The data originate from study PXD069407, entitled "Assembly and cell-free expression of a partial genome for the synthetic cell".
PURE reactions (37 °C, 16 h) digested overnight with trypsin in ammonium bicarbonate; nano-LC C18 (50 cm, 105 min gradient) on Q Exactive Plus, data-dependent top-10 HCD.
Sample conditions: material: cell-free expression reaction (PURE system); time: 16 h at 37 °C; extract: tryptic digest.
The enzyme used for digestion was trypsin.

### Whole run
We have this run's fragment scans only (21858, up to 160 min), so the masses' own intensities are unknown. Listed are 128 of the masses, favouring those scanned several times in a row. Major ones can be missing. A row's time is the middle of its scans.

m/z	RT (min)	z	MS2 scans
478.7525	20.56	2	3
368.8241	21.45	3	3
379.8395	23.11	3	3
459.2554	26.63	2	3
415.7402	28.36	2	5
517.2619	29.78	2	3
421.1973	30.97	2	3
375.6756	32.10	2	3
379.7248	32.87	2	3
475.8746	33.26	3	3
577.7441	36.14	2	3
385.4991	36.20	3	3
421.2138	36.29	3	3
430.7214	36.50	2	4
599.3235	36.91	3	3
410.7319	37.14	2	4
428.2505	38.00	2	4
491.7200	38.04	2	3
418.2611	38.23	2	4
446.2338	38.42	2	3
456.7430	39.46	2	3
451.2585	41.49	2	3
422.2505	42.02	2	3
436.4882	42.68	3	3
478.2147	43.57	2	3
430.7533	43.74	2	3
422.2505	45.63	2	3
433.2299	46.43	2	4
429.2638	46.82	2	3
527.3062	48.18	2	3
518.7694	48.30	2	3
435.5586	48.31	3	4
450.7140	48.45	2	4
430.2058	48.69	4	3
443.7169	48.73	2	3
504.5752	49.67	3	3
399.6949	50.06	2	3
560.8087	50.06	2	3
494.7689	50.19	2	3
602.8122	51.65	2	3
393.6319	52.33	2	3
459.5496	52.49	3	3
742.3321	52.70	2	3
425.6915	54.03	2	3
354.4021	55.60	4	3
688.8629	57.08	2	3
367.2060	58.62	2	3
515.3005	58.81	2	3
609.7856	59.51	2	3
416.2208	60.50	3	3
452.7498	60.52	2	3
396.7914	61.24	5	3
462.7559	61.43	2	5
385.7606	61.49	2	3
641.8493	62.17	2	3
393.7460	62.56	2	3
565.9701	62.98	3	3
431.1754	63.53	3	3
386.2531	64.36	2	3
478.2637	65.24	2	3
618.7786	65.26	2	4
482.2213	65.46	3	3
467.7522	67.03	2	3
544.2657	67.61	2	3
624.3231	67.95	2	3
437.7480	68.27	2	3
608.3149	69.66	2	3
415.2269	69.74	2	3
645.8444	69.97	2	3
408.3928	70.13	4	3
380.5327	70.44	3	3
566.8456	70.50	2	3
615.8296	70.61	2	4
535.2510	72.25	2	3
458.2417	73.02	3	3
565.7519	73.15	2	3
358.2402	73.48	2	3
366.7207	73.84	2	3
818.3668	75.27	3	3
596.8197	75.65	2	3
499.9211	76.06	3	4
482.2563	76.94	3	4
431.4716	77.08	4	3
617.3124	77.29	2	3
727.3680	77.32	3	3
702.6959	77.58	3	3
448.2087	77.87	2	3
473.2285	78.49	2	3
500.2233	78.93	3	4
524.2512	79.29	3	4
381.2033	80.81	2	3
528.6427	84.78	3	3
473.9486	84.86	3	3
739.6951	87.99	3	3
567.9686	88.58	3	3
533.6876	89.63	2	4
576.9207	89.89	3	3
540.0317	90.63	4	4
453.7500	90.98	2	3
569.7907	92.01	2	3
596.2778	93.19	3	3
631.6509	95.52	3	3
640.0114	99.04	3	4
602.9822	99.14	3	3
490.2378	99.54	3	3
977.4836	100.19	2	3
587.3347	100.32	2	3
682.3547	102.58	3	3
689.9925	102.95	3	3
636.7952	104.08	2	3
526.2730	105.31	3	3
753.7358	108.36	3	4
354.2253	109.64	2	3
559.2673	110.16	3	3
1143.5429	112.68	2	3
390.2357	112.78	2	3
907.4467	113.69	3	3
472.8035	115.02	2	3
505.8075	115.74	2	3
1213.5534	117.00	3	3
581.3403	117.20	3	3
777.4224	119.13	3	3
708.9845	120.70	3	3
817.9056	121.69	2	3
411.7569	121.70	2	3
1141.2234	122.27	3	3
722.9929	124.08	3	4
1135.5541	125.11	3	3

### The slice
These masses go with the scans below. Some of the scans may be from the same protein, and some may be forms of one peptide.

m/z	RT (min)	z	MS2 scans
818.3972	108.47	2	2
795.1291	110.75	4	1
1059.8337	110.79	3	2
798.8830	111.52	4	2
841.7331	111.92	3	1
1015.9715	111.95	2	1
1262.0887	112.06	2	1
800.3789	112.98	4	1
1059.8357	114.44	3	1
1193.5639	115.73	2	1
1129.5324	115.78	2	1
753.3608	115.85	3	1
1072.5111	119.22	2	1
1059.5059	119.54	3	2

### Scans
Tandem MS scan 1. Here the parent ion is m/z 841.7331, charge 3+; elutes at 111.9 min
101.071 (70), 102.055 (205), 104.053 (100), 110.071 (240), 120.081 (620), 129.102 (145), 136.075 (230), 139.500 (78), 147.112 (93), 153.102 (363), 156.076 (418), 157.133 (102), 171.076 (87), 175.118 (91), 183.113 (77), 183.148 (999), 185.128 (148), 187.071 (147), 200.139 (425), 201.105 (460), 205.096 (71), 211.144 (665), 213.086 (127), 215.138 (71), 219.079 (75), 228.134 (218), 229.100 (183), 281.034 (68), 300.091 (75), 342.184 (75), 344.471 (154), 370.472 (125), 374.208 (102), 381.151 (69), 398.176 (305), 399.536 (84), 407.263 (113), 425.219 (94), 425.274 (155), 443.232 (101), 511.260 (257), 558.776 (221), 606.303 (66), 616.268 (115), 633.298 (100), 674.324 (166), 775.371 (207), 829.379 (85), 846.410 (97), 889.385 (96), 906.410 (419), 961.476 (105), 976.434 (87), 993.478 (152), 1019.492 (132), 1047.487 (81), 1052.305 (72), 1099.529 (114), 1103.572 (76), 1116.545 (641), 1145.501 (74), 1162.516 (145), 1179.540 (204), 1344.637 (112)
Assigned peaks: 183.148 int PL-CO | 211.144 int PL | 1116.545 y9 | 120.081 immonium F | 201.105 int PM-CO | 200.139 a2 | 906.410 y7 | 156.076 y1 | 398.176 y3 | 511.260 y4 | 110.071 immonium H | 136.075 immonium Y | 558.776 y9²⁺ | 228.134 b2 | 775.371 y6 | 102.055 immonium E | 1179.540 b11 | 229.100 int PM | 674.324 y5 | 993.478 b9 | 187.071 int GE | 1162.516 b11-NH3 | 1019.492 y8 | 616.268 b6-NH3 | 1099.529 y9-NH3 | 1344.637 y11 | 443.232 int PLMT | 104.053 immonium M | 633.298 b6 | 846.410 b8 | 889.385 y7-NH3 | 829.379 b8-NH3 | 342.184 int MPL | 205.096 int FG | 101.071 immonium Q | 381.151 y3-NH3
Best candidate: NLGQGYVNFGEPMPLMTYLNQH
Confidence: 99%
From: Glycerol-3-phosphate acyltransferase (plsB, P0A7A7, Escherichia coli)

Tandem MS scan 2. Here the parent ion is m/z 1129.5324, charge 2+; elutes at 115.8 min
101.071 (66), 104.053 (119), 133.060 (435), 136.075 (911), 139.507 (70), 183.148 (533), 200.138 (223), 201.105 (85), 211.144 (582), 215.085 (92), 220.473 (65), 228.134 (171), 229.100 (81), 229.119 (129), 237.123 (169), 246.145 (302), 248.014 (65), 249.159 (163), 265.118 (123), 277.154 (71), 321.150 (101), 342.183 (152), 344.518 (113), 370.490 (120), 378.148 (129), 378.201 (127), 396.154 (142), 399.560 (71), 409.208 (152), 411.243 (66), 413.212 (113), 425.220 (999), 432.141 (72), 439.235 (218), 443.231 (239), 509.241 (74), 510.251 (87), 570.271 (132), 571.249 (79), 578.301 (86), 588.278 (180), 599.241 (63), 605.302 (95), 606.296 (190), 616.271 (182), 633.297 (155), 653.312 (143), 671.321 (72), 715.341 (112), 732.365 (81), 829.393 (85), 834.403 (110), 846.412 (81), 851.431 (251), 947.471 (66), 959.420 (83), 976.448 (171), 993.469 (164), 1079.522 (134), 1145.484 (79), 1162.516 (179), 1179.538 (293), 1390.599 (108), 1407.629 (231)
Relative to scan 1, the neutral mass is about 265.13 Da lighter. Shared peaks include scan 1's b2, b6, b8, b9 and b11. Moved by the same mass: that scan's y6 to 510.251 (y4 here), y9 to 851.431 (y7 here), y11 to 1079.522 (y9 here).
Assigned peaks: 136.075 immonium Y | 211.144 int PL | 183.148 int PL-CO | 133.060 y1 | 246.145 y2 | 1179.538 b11 | 851.431 y7 | 443.231 int PLMT | 1407.629 b13 | 200.138 a2 | 439.235 int PMPL | 606.296 int PLMTY | 616.271 b6-NH3 | 1162.516 b11-NH3 | 228.134 b2 | 976.448 b9-NH3 | 237.123 int TY-CO | 993.469 b9 | 249.159 int YL-CO | 633.297 b6 | 409.208 y3 | 342.183 int MPL | 396.154 int MTY | 1079.522 y9 | 229.119 y2-NH3 | 378.148 int MTY-H2O | 378.201 int TYL | 265.118 int TY | 104.053 immonium M | 413.212 b4 | 715.341 b7-NH3 | 834.403 y7-NH3 | 1390.599 b13-NH3 | 605.302 a6 | 510.251 y4 | 201.105 int PM-CO | 732.365 b7 | 846.412 b8 | 229.100 int PM | 509.241 int LMTY | 671.321 int PMPLMT | 277.154 int YL | 101.071 immonium Q
Best candidate: NLGQGYVNFGEPMPLMTYLN
Confidence: 99%
From: Glycerol-3-phosphate acyltransferase (plsB, P0A7A7, Escherichia coli)

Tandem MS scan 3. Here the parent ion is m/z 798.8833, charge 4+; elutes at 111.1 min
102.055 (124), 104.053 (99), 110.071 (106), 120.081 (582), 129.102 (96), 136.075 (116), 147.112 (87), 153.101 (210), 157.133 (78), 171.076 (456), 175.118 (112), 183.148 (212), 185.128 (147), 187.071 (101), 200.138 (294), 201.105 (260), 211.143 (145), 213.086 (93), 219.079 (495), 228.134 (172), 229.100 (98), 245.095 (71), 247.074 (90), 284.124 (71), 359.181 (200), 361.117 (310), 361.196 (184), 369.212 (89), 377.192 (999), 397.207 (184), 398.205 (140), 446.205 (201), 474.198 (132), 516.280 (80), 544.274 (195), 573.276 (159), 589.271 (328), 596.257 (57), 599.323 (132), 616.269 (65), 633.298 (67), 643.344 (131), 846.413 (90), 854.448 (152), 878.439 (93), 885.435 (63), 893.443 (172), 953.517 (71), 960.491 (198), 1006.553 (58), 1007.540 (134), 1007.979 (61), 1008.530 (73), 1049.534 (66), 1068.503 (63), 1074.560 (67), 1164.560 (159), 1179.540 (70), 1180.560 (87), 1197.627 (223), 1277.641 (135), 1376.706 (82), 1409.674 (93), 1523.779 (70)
Against scan 1, the neutral mass is about 669.33 Da heavier. The peaks in common include that scan's b2, b6, b8 and b11. Shifted by that mass, divided by the ion's charge: scan 1's y9²⁺ to 893.443 (y14²⁺ here).
Assigned peaks: 120.081 immonium F | 200.138 a2 | 361.196 y2 | 228.134 b2 | 893.443 y14²⁺ | 573.276 y4 | 102.055 immonium E | 136.075 immonium Y | 175.118 y1 | 110.071 immonium H | 104.053 immonium M | 846.413 b8 | 284.124 int GEP | 1179.540 b11 | 633.298 b6 | 616.269 b6-NH3
Best candidate: NLGQGYVNFGEPMPLM(ox)TYLNQHVPDWR
Confidence: 65%
Next best: NLGQGYVNFGEPM(ox)PLMTYLNQHVPDWR (confidence 20%)
From: Glycerol-3-phosphate acyltransferase (plsB, P0A7A7, Escherichia coli)

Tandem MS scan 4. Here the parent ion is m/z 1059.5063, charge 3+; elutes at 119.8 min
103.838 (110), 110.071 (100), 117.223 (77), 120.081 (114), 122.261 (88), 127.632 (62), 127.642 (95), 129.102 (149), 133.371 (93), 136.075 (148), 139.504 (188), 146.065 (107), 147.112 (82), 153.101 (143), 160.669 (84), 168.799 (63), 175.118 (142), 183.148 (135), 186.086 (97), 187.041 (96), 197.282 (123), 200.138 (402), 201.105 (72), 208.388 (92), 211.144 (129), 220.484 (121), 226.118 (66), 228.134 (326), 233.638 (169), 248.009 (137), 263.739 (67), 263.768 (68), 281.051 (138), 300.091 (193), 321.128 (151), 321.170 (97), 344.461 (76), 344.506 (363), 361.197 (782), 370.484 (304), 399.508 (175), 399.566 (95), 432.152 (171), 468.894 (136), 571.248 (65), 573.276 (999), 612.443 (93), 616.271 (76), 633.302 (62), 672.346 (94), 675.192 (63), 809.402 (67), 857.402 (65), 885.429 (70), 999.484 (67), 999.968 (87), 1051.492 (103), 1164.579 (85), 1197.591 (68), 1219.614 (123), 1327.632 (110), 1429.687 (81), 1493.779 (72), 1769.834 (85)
Relative to scan 1, the neutral mass is about 653.32 Da heavier. Recurring here: that scan's b2 and b6. Shifted by that mass, divided by the ion's charge: that scan's y1 to 809.402 (y6 here), y3 to 1051.492 (y8 here), y4 to 1164.579 (y9 here), y5 to 1327.632 (y10 here), y9²⁺ to 885.429 (y14²⁺ here).
Assigned peaks: 573.276 y4 | 361.197 y2 | 200.138 a2 | 228.134 b2 | 136.075 immonium Y | 175.118 y1 | 183.148 int PL-CO | 211.144 int PL | 120.081 immonium F | 1327.632 y10 | 1051.492 y8 | 110.071 immonium H | 186.086 int GQ | 672.346 y5 | 1164.579 y9 | 616.271 b6-NH3 | 885.429 y14²⁺ | 809.402 y6 | 999.484 y16²⁺ | 633.302 b6
Best candidate: NLGQGYVNFGEPMPLMTYLNQHVPDWR
Confidence: 90%
From: Glycerol-3-phosphate acyltransferase (plsB, P0A7A7, Escherichia coli)

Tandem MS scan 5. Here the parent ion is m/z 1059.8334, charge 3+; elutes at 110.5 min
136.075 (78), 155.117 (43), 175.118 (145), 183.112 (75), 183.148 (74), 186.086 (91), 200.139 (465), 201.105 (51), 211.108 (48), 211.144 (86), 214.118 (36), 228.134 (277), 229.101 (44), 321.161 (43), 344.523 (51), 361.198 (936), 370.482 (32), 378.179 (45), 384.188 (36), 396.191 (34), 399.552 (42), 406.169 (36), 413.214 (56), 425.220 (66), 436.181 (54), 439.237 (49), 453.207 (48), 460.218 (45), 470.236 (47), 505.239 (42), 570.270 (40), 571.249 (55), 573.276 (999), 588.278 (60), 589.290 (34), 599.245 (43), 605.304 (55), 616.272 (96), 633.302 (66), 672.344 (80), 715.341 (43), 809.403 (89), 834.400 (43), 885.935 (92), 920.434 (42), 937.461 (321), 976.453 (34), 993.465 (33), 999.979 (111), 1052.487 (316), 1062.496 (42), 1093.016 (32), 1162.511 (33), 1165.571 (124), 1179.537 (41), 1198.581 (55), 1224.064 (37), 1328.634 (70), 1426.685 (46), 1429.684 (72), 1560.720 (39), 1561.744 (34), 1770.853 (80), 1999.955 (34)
Against scan 4, this peptide measures about 0.98 Da heavier. Recurring here: scan 4's b2, b6, y1, y2, y4, y5 and y6. Shifted by that mass, divided by the ion's charge: that scan's y8 to 1052.487, y9 to 1165.571, y10 to 1328.634, y14²⁺ to 885.935, y16²⁺ to 999.979.
Assigned peaks: 573.276 y4 | 361.198 y2 | 200.139 a2 | 937.461 y7 | 1052.487 y8 | 228.134 b2 | 175.118 y1 | 1165.571 y9 | 999.979 y16²⁺ | 616.272 b6-NH3 | 885.935 y14²⁺ | 186.086 int GQ | 809.403 y6 | 211.144 int PL | 672.344 y5 | 1770.853 y14 | 136.075 immonium Y | 183.148 int PL-CO | 1429.684 y11 | 1328.634 y10 | 633.302 b6 | 413.214 b4 | 605.304 a6 | 201.105 int PM-CO | 439.237 int PMPL | 211.108 b2-NH3 | 453.207 b5-NH3 | 470.236 b5 | 229.101 int PM | 715.341 y11²⁺ | 920.434 y7-NH3 | 1179.537 b11 | 1560.720 y12 | 214.118 int VN | 406.169 int GQGY | 976.453 b9-NH3 | 396.191 b4-NH3 | 993.465 b9 | 1162.511 b11-NH3 | 1093.016 y18²⁺
Best candidate: NLGQGYVNFGEPMPLMTYLN(deam)QHVPDWR
Confidence: 99%
From: Glycerol-3-phosphate acyltransferase (plsB, P0A7A7, Escherichia coli)

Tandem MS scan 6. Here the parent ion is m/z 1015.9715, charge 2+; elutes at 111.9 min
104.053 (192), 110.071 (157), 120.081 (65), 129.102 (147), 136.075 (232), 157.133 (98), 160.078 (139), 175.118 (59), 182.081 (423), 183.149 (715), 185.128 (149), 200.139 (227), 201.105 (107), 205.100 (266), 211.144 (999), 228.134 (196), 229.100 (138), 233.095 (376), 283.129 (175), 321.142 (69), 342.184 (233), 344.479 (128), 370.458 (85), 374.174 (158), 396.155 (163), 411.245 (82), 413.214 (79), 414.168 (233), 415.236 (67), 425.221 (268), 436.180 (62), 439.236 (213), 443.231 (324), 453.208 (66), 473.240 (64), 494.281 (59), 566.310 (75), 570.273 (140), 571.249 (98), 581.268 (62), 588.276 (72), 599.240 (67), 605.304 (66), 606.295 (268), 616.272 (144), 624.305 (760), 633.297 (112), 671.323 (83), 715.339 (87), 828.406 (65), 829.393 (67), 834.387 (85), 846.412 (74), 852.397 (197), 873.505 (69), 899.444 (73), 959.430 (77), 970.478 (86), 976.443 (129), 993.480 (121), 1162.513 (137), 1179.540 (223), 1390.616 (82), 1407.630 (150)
Compared with scan 2, the neutral mass is about 227.12 Da lighter. The peaks in common include that scan's b2, b4, b6, b8, b9, b11 and b13. Moved by the same mass: that scan's y3 to 182.081 (y1 here), y4 to 283.129 (y2 here), y7 to 624.305 (y5 here), y9 to 852.397 (y7 here).
Assigned peaks: 211.144 int PL | 624.305 y5 | 183.149 int PL-CO | 182.081 y1 | 233.095 int MT | 443.231 int PLMT | 606.295 y5-H2O | 205.100 int MT-CO | 414.168 y3 | 342.184 int MPL | 136.075 immonium Y | 200.139 a2 | 1179.540 b11 | 439.236 int PMPL | 852.397 y7 | 228.134 b2 | 104.053 immonium M | 283.129 y2 | 396.155 y3-H2O | 1407.630 b13 | 616.272 b6-NH3 | 570.273 int PMPLM | 229.100 int PM | 1162.513 b11-NH3 | 976.443 b9-NH3 | 993.480 b9 | 633.297 b6 | 201.105 int PM-CO | 715.339 b7-NH3 | 834.387 y7-H2O | 671.323 int PMPLMT | 1390.616 b13-NH3 | 413.214 b4 | 846.412 b8 | 453.208 b5-NH3 | 605.304 a6 | 828.406 b8-H2O | 120.081 immonium F
Best candidate: NLGQGYVNFGEPMPLMTY
Confidence: 99%
From: Glycerol-3-phosphate acyltransferase (plsB, P0A7A7, Escherichia coli)

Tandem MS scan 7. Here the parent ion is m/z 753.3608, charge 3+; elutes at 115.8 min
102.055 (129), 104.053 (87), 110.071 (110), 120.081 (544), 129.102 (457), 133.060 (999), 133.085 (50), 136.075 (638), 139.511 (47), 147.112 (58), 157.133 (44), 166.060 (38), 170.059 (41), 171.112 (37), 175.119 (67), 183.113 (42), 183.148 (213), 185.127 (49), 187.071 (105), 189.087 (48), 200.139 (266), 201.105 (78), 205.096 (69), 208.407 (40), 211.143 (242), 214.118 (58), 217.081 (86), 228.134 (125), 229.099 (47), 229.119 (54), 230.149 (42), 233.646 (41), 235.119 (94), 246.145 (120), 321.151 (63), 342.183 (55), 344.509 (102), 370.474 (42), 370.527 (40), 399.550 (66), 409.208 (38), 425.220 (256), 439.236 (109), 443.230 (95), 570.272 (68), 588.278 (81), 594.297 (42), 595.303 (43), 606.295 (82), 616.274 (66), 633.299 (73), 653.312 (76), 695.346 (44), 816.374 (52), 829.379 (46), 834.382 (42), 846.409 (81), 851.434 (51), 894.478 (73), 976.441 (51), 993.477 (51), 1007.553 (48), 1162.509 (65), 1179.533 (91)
Same neutral mass as scan 2, in a different charge state and at about the same time. Shared peaks include that scan's b6, b8, b9, b11, y1, y2, y3 and y7.
Assigned peaks: 133.060 y1 | 136.075 immonium Y | 120.081 immonium F | 200.139 a2 | 211.143 int PL | 183.148 int PL-CO | 102.055 immonium E | 228.134 b2 | 246.145 y2 | 439.236 int PMPL | 187.071 int GE | 443.230 int PLMT | 1179.533 b11 | 104.053 immonium M | 606.295 int PLMTY | 846.409 b8 | 201.105 int PM-CO | 633.299 b6 | 205.096 int FG | 616.274 b6-NH3 | 1162.509 b11-NH3 | 214.118 int VN | 342.183 int MPL | 229.119 y2-NH3 | 993.477 b9 | 851.434 y7 | 229.099 int PM | 829.379 b8-NH3 | 409.208 y3 | 171.112 int LG
Best candidate: NLGQGYVNFGEPMPLMTYLN
Confidence: 90%
From: Glycerol-3-phosphate acyltransferase (plsB, P0A7A7, Escherichia coli)

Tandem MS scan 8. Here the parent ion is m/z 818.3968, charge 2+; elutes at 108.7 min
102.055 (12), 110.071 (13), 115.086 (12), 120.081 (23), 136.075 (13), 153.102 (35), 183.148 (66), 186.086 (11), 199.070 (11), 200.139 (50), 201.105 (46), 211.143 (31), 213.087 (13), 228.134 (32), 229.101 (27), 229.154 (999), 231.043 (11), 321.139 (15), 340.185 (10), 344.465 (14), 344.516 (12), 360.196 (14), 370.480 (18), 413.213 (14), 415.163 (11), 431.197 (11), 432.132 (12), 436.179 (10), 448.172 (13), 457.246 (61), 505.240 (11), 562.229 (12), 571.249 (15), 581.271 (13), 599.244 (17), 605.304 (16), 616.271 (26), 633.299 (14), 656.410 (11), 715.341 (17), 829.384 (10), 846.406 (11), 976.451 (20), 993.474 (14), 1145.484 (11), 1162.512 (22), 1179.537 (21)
Against scan 6, this peptide measures about 395.15 Da lighter. Recurring here: that scan's b2, b4, b6, b8, b9 and b11. Shifted by that mass: scan 6's y5 to 229.154 (y2 here), y7 to 457.246 (y4 here).
Assigned peaks: 229.154 y2 | 457.246 y4 | 200.139 a2 | 201.105 int PM-CO | 228.134 b2 | 211.143 y2-H2O | 229.101 int PM | 616.271 b6-NH3 | 120.081 immonium F | 1162.512 b11-NH3 | 1179.537 b11 | 976.451 b9-NH3 | 715.341 b7-NH3 | 605.304 a6 | 413.213 b4 | 633.299 b6 | 360.196 y3 | 993.474 b9 | 136.075 immonium Y | 102.055 immonium E | 415.163 int GEPM | 186.086 int GQ | 846.406 b8 | 829.384 b8-NH3
Best candidate: NLGQGYVNFGEPMPL
Confidence: 99%
From: Glycerol-3-phosphate acyltransferase (plsB, P0A7A7, Escherichia coli)

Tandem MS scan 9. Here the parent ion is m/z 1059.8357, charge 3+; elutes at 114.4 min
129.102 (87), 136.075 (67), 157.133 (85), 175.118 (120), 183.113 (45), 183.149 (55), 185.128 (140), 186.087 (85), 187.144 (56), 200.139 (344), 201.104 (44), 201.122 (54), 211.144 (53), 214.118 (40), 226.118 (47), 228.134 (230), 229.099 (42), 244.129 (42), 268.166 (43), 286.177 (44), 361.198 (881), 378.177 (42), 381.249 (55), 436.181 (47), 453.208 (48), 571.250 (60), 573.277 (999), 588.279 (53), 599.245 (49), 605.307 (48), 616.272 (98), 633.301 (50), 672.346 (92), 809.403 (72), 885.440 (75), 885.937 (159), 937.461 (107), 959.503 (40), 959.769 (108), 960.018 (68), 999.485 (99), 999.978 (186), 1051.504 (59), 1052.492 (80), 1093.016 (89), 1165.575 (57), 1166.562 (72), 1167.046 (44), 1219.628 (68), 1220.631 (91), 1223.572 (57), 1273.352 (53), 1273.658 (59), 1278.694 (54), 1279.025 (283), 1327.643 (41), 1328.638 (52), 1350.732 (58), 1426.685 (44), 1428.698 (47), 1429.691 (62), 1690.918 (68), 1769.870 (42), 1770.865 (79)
The same precursor as scan 5, but 4 min later. Shared peaks include that scan's y8, y9, y10, y11, y14, y14²⁺, y16²⁺ and y18²⁺.
Assigned peaks: 573.277 y4 | 361.198 y2 | 200.139 a2 | 228.134 b2 | 999.978 y16²⁺ | 885.937 y14²⁺ | 175.118 y1 | 937.461 y7 | 616.272 b6-NH3 | 672.346 y5 | 1093.016 y18²⁺ | 186.087 int GQ | 1052.492 y8 | 1770.865 y14 | 1166.562 y19²⁺ | 809.403 y6 | 136.075 immonium Y | 1429.691 y11 | 1223.572 y20²⁺ | 1165.575 y9 | 183.149 int PL-CO | 211.144 int PL | 1328.638 y10 | 633.301 b6 | 453.208 b5-NH3 | 605.307 a6 | 201.104 int PM-CO | 229.099 int PM | 214.118 int VN
Best candidate: NLGQGYVNFGEPMPLMTYLN(deam)QHVPDWR
Confidence: 95%
From: Glycerol-3-phosphate acyltransferase (plsB, P0A7A7, Escherichia coli)

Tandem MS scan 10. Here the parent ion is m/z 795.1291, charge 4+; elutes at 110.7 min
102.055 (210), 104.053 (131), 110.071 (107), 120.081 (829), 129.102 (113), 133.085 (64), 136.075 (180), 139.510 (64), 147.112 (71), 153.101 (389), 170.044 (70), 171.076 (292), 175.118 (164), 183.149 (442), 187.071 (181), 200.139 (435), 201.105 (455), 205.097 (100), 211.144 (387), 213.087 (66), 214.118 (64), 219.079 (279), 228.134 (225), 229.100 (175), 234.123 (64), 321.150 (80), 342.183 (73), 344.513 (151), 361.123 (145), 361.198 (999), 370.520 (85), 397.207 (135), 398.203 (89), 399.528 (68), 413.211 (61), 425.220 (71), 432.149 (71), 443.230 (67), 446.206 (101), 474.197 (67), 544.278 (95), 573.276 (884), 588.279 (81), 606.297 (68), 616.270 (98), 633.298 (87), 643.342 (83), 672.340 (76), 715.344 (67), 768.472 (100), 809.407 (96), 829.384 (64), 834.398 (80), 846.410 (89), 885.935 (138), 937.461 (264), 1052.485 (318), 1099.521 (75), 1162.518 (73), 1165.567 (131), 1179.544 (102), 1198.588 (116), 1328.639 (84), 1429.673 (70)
The same neutral mass as scan 9, at another charge, but 4 min earlier. Shared peaks include that scan's y5, y6, y7, y8, y9, y10, y11 and y14²⁺.
Assigned peaks: 361.198 y2 | 573.276 y4 | 120.081 immonium F | 201.105 int PM-CO | 183.149 int PL-CO | 200.139 a2 | 211.144 int PL | 1052.485 y8 | 937.461 y7 | 228.134 b2 | 102.055 immonium E | 187.071 int GE | 136.075 immonium Y | 229.100 int PM | 175.118 y1 | 885.935 y14²⁺ | 104.053 immonium M | 1165.567 y9 | 110.071 immonium H | 1179.544 b11 | 205.097 int FG | 616.270 b6-NH3 | 809.407 y6 | 846.410 b8 | 633.298 b6 | 1328.639 y10 | 672.340 y5 | 342.183 int MPL | 1162.518 b11-NH3 | 1429.673 y11 | 606.297 int PLMTY | 715.344 y11²⁺ | 443.230 int PLMT | 213.087 int PD | 214.118 int VN | 829.384 b8-NH3 | 413.211 b4
Best candidate: NLGQGYVNFGEPMPLMTYLN(deam)QHVPDWR
Confidence: 98%
From: Glycerol-3-phosphate acyltransferase (plsB, P0A7A7, Escherichia coli)

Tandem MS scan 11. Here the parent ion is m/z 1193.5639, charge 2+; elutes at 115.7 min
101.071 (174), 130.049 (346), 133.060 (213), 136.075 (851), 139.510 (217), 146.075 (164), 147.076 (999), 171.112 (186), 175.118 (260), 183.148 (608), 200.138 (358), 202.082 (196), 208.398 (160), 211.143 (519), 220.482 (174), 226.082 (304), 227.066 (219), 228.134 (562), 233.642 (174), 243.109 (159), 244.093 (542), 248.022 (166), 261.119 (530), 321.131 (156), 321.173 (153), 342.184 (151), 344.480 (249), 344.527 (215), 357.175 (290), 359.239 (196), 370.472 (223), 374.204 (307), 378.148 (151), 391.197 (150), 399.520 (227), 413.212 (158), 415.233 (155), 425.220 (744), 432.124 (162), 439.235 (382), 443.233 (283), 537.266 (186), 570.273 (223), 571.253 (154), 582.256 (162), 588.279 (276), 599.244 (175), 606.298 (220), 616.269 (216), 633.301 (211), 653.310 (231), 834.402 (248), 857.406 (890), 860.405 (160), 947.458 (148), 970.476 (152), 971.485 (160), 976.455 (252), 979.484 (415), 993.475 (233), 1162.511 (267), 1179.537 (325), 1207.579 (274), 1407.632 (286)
Relative to scan 7, this peptide measures about 128.05 Da heavier. The peaks in common include scan 7's b2, b6, b9 and b11. Shifted by that mass: scan 7's y1 to 261.119 (y2 here), y2 to 374.204 (y3 here), y3 to 537.266 (y4 here), y7 to 979.484 (y8 here).
Assigned peaks: 147.076 y1 | 136.075 immonium Y | 183.148 int PL-CO | 228.134 b2 | 244.093 y2-NH3 | 261.119 y2 | 211.143 int PL | 979.484 y8 | 439.235 int PMPL | 200.138 a2 | 130.049 y1-NH3 | 1179.537 b11 | 374.204 y3 | 357.175 y3-NH3 | 1407.632 b13 | 443.233 int PLMT | 1207.579 y10 | 1162.511 b11-NH3 | 976.455 b9-NH3 | 993.475 b9 | 570.273 int PMPLM | 606.298 int PLMTY | 616.269 b6-NH3 | 633.301 b6 | 171.112 int LG | 537.266 y4 | 101.071 immonium Q | 243.109 y2-H2O | 413.212 b4 | 342.184 int MPL | 391.197 int YLN
Best candidate: NLGQGYVNFGEPMPLMTYLNQ
Confidence: 99%
From: Glycerol-3-phosphate acyltransferase (plsB, P0A7A7, Escherichia coli)

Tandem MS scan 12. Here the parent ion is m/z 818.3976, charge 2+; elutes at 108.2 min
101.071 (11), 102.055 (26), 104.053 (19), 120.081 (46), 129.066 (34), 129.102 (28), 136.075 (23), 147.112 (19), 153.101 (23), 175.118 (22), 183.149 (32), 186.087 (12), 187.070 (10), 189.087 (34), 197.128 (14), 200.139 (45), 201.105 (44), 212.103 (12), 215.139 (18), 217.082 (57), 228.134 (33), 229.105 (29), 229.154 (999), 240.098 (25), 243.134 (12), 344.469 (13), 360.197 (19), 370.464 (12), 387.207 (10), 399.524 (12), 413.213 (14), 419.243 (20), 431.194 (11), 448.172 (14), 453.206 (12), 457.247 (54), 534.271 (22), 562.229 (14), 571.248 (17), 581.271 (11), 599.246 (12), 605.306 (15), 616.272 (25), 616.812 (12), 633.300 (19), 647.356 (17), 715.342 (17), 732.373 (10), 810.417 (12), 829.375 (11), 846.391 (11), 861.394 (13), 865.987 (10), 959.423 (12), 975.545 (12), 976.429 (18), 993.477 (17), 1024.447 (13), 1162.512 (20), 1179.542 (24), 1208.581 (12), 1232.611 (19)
Same precursor as scan 8. The peaks in common include scan 8's b2, b4, b6, b9, b11, y2, y3 and y4.
Assigned peaks: 229.154 y2 | 457.247 y4 | 120.081 immonium F | 200.139 a2 | 228.134 b2 | 102.055 immonium E | 616.272 b6-NH3 | 1179.542 b11 | 136.075 immonium Y | 1162.512 b11-NH3 | 633.300 b6 | 104.053 immonium M | 360.197 y3 | 993.477 b9 | 715.342 b7-NH3 | 605.306 a6 | 413.213 b4 | 453.206 b5-NH3 | 186.087 int GQ | 101.071 immonium Q | 829.375 b8-NH3 | 431.194 int FGEP | 732.373 b7 | 187.070 int GE
Best candidate: NLGQGYVNFGEPMPL
Confidence: 99%
From: Glycerol-3-phosphate acyltransferase (plsB, P0A7A7, Escherichia coli)

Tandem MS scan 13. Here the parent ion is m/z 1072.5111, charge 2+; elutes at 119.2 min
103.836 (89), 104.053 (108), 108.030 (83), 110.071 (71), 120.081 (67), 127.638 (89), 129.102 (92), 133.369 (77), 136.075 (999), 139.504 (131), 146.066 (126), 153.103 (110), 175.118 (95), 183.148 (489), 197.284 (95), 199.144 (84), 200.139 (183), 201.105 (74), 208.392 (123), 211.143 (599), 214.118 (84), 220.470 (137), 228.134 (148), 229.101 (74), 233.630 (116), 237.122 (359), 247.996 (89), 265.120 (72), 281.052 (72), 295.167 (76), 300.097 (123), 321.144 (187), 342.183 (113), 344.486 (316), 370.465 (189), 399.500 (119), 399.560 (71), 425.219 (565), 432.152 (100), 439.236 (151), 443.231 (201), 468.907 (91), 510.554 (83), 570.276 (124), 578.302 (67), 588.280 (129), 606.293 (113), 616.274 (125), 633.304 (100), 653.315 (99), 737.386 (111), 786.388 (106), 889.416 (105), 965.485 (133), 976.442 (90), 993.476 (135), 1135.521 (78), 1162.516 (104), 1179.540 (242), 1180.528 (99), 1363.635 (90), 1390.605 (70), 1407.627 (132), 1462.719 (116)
Against scan 6, the neutral mass is about 113.08 Da heavier. Recurring here: that scan's b2, b6, b9, b11 and b13. Shifted by that mass: scan 6's y1 to 295.167 (y2 here), y5 to 737.386 (y6 here), y7 to 965.485 (y8 here).
Assigned peaks: 136.075 immonium Y | 1179.540 b11 | 443.231 int PLMT | 200.139 a2 | 439.236 int PMPL | 228.134 b2 | 993.476 b9 | 965.485 y8 | 1407.627 b13 | 616.274 b6-NH3 | 570.276 int PMPLM | 342.183 int MPL | 606.293 int PLMTY | 737.386 y6 | 104.053 immonium M | 1162.516 b11-NH3 | 633.304 b6 | 976.442 b9-NH3 | 295.167 y2 | 1390.605 b13-NH3 | 120.081 immonium F
Best candidate: NLGQGYVNFGEPMPLMTYL
Confidence: 85%
From: Glycerol-3-phosphate acyltransferase (plsB, P0A7A7, Escherichia coli)

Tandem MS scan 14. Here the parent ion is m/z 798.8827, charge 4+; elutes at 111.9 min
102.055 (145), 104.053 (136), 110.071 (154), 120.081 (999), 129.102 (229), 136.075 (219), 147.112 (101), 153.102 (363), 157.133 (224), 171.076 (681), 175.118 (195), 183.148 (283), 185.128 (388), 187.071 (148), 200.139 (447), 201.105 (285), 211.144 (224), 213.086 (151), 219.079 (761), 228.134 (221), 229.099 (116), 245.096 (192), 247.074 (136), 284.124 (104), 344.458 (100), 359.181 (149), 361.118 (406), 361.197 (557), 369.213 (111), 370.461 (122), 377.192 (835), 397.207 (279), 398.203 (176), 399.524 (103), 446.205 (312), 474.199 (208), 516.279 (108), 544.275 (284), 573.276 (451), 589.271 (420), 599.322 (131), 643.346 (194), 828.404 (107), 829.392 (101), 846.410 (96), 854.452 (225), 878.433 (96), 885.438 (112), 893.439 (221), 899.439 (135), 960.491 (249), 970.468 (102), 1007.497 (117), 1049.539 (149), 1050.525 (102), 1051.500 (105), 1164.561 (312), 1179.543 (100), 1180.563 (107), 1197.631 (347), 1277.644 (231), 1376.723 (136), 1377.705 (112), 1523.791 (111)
Compared with scan 4, the neutral mass is about 16.00 Da heavier. The peaks in common include scan 4's b2, y1, y2, y4 and y8. Shifted by that mass, divided by the ion's charge: scan 4's y14²⁺ to 893.439, y16²⁺ to 1007.497.
Assigned peaks: 120.081 immonium F | 361.197 y2 | 573.276 y4 | 200.139 a2 | 893.439 y14²⁺ | 228.134 b2 | 136.075 immonium Y | 175.118 y1 | 110.071 immonium H | 102.055 immonium E | 104.053 immonium M | 1007.497 y16²⁺ | 828.404 b8-H2O | 1051.500 y8 | 284.124 int GEP | 829.392 b8-NH3 | 1179.543 b11 | 846.410 b8
Best candidate: NLGQGYVNFGEPMPLM(ox)TYLNQHVPDWR
Confidence: 75%
Next best: NLGQGYVNFGEPM(ox)PLMTYLNQHVPDWR (confidence 15%)
From: Glycerol-3-phosphate acyltransferase (plsB, P0A7A7, Escherichia coli)

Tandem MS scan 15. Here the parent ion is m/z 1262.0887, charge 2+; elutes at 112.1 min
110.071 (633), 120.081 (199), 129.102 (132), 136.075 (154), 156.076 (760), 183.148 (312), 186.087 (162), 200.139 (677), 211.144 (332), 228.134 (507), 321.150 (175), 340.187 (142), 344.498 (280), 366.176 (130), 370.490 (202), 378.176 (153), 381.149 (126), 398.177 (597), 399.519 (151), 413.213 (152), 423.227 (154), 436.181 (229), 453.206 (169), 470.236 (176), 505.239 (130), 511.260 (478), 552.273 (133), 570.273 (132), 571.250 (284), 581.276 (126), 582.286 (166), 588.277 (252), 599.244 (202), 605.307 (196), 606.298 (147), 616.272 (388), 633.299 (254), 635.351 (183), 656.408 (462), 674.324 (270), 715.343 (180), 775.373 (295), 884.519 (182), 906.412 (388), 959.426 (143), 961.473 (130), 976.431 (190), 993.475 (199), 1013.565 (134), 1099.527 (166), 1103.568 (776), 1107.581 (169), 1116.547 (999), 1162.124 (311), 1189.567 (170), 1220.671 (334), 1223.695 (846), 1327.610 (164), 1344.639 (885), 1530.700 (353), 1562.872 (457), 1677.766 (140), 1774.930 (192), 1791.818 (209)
Same neutral mass as scan 1, at another charge and at about the same time. Recurring here: scan 1's y1, y3, y4, y5, y6, y7, y9 and y11.
Assigned peaks: 1116.547 y9 | 1344.639 y11 | 156.076 y1 | 200.139 a2 | 110.071 immonium H | 398.177 y3 | 228.134 b2 | 511.260 y4 | 616.272 b6-NH3 | 906.412 y7 | 1530.700 y13 | 211.144 int PL | 183.148 int PL-CO | 775.373 y6 | 674.324 y5 | 633.299 b6 | 1791.818 y15 | 120.081 immonium F | 993.475 b9 | 715.343 b7-NH3 | 470.236 b5 | 453.206 b5-NH3 | 1099.527 y9-NH3 | 1327.610 y11-NH3 | 186.087 int GQ | 136.075 immonium Y | 413.213 b4 | 606.298 int PLMTY | 1677.766 y14 | 570.273 int PMPLM | 381.149 y3-NH3
Best candidate: NLGQGYVNFGEPMPLMTYLNQH
Confidence: 99%
From: Glycerol-3-phosphate acyltransferase (plsB, P0A7A7, Escherichia coli)

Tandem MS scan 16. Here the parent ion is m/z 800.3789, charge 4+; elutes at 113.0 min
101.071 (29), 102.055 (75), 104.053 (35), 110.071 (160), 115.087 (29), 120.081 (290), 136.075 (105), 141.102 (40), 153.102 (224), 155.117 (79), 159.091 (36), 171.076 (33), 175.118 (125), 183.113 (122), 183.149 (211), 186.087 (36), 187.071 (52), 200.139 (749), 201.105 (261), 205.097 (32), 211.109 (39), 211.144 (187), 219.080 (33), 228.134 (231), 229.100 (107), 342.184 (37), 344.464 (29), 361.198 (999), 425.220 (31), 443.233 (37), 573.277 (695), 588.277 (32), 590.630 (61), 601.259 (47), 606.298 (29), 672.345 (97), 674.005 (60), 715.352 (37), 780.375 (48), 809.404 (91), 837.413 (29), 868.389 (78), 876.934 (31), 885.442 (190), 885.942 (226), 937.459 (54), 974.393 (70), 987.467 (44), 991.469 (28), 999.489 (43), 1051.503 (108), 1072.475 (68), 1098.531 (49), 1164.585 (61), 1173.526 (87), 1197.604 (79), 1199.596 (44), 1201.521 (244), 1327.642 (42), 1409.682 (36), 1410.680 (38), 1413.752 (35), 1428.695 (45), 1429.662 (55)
Assigned peaks: no ion series assigned
Best candidate: not identified

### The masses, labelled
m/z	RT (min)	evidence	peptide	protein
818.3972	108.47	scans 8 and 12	NLGQGYVNFGEPMPL	plsB
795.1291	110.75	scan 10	NLGQGYVNFGEPMPLMTYLN(deam)QHVPDWR	plsB
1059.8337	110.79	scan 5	NLGQGYVNFGEPMPLMTYLN(deam)QHVPDWR	plsB
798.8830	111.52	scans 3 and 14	NLGQGYVNFGEPMPLM(ox)TYLNQHVPDWR (site uncertain)	plsB
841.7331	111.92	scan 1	NLGQGYVNFGEPMPLMTYLNQH	plsB
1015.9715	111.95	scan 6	NLGQGYVNFGEPMPLMTY	plsB
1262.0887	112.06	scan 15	NLGQGYVNFGEPMPLMTYLNQH	plsB
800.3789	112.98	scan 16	unassigned	-
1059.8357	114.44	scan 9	NLGQGYVNFGEPMPLMTYLN(deam)QHVPDWR	plsB
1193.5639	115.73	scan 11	NLGQGYVNFGEPMPLMTYLNQ	plsB
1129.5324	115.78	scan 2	NLGQGYVNFGEPMPLMTYLN	plsB
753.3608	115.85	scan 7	NLGQGYVNFGEPMPLMTYLN	plsB
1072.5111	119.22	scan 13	NLGQGYVNFGEPMPLMTYL	plsB
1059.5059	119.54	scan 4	NLGQGYVNFGEPMPLMTYLNQHVPDWR	plsB

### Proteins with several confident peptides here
- Scans 1, 2, 3, 4, 5, 6, 7, 8, 9, 10, 11, 12, 13, 14 and 15: 7 peptides of Glycerol-3-phosphate acyltransferase (plsB, P0A7A7, Escherichia coli). These scans cover residues 461-487 of its 807 residues.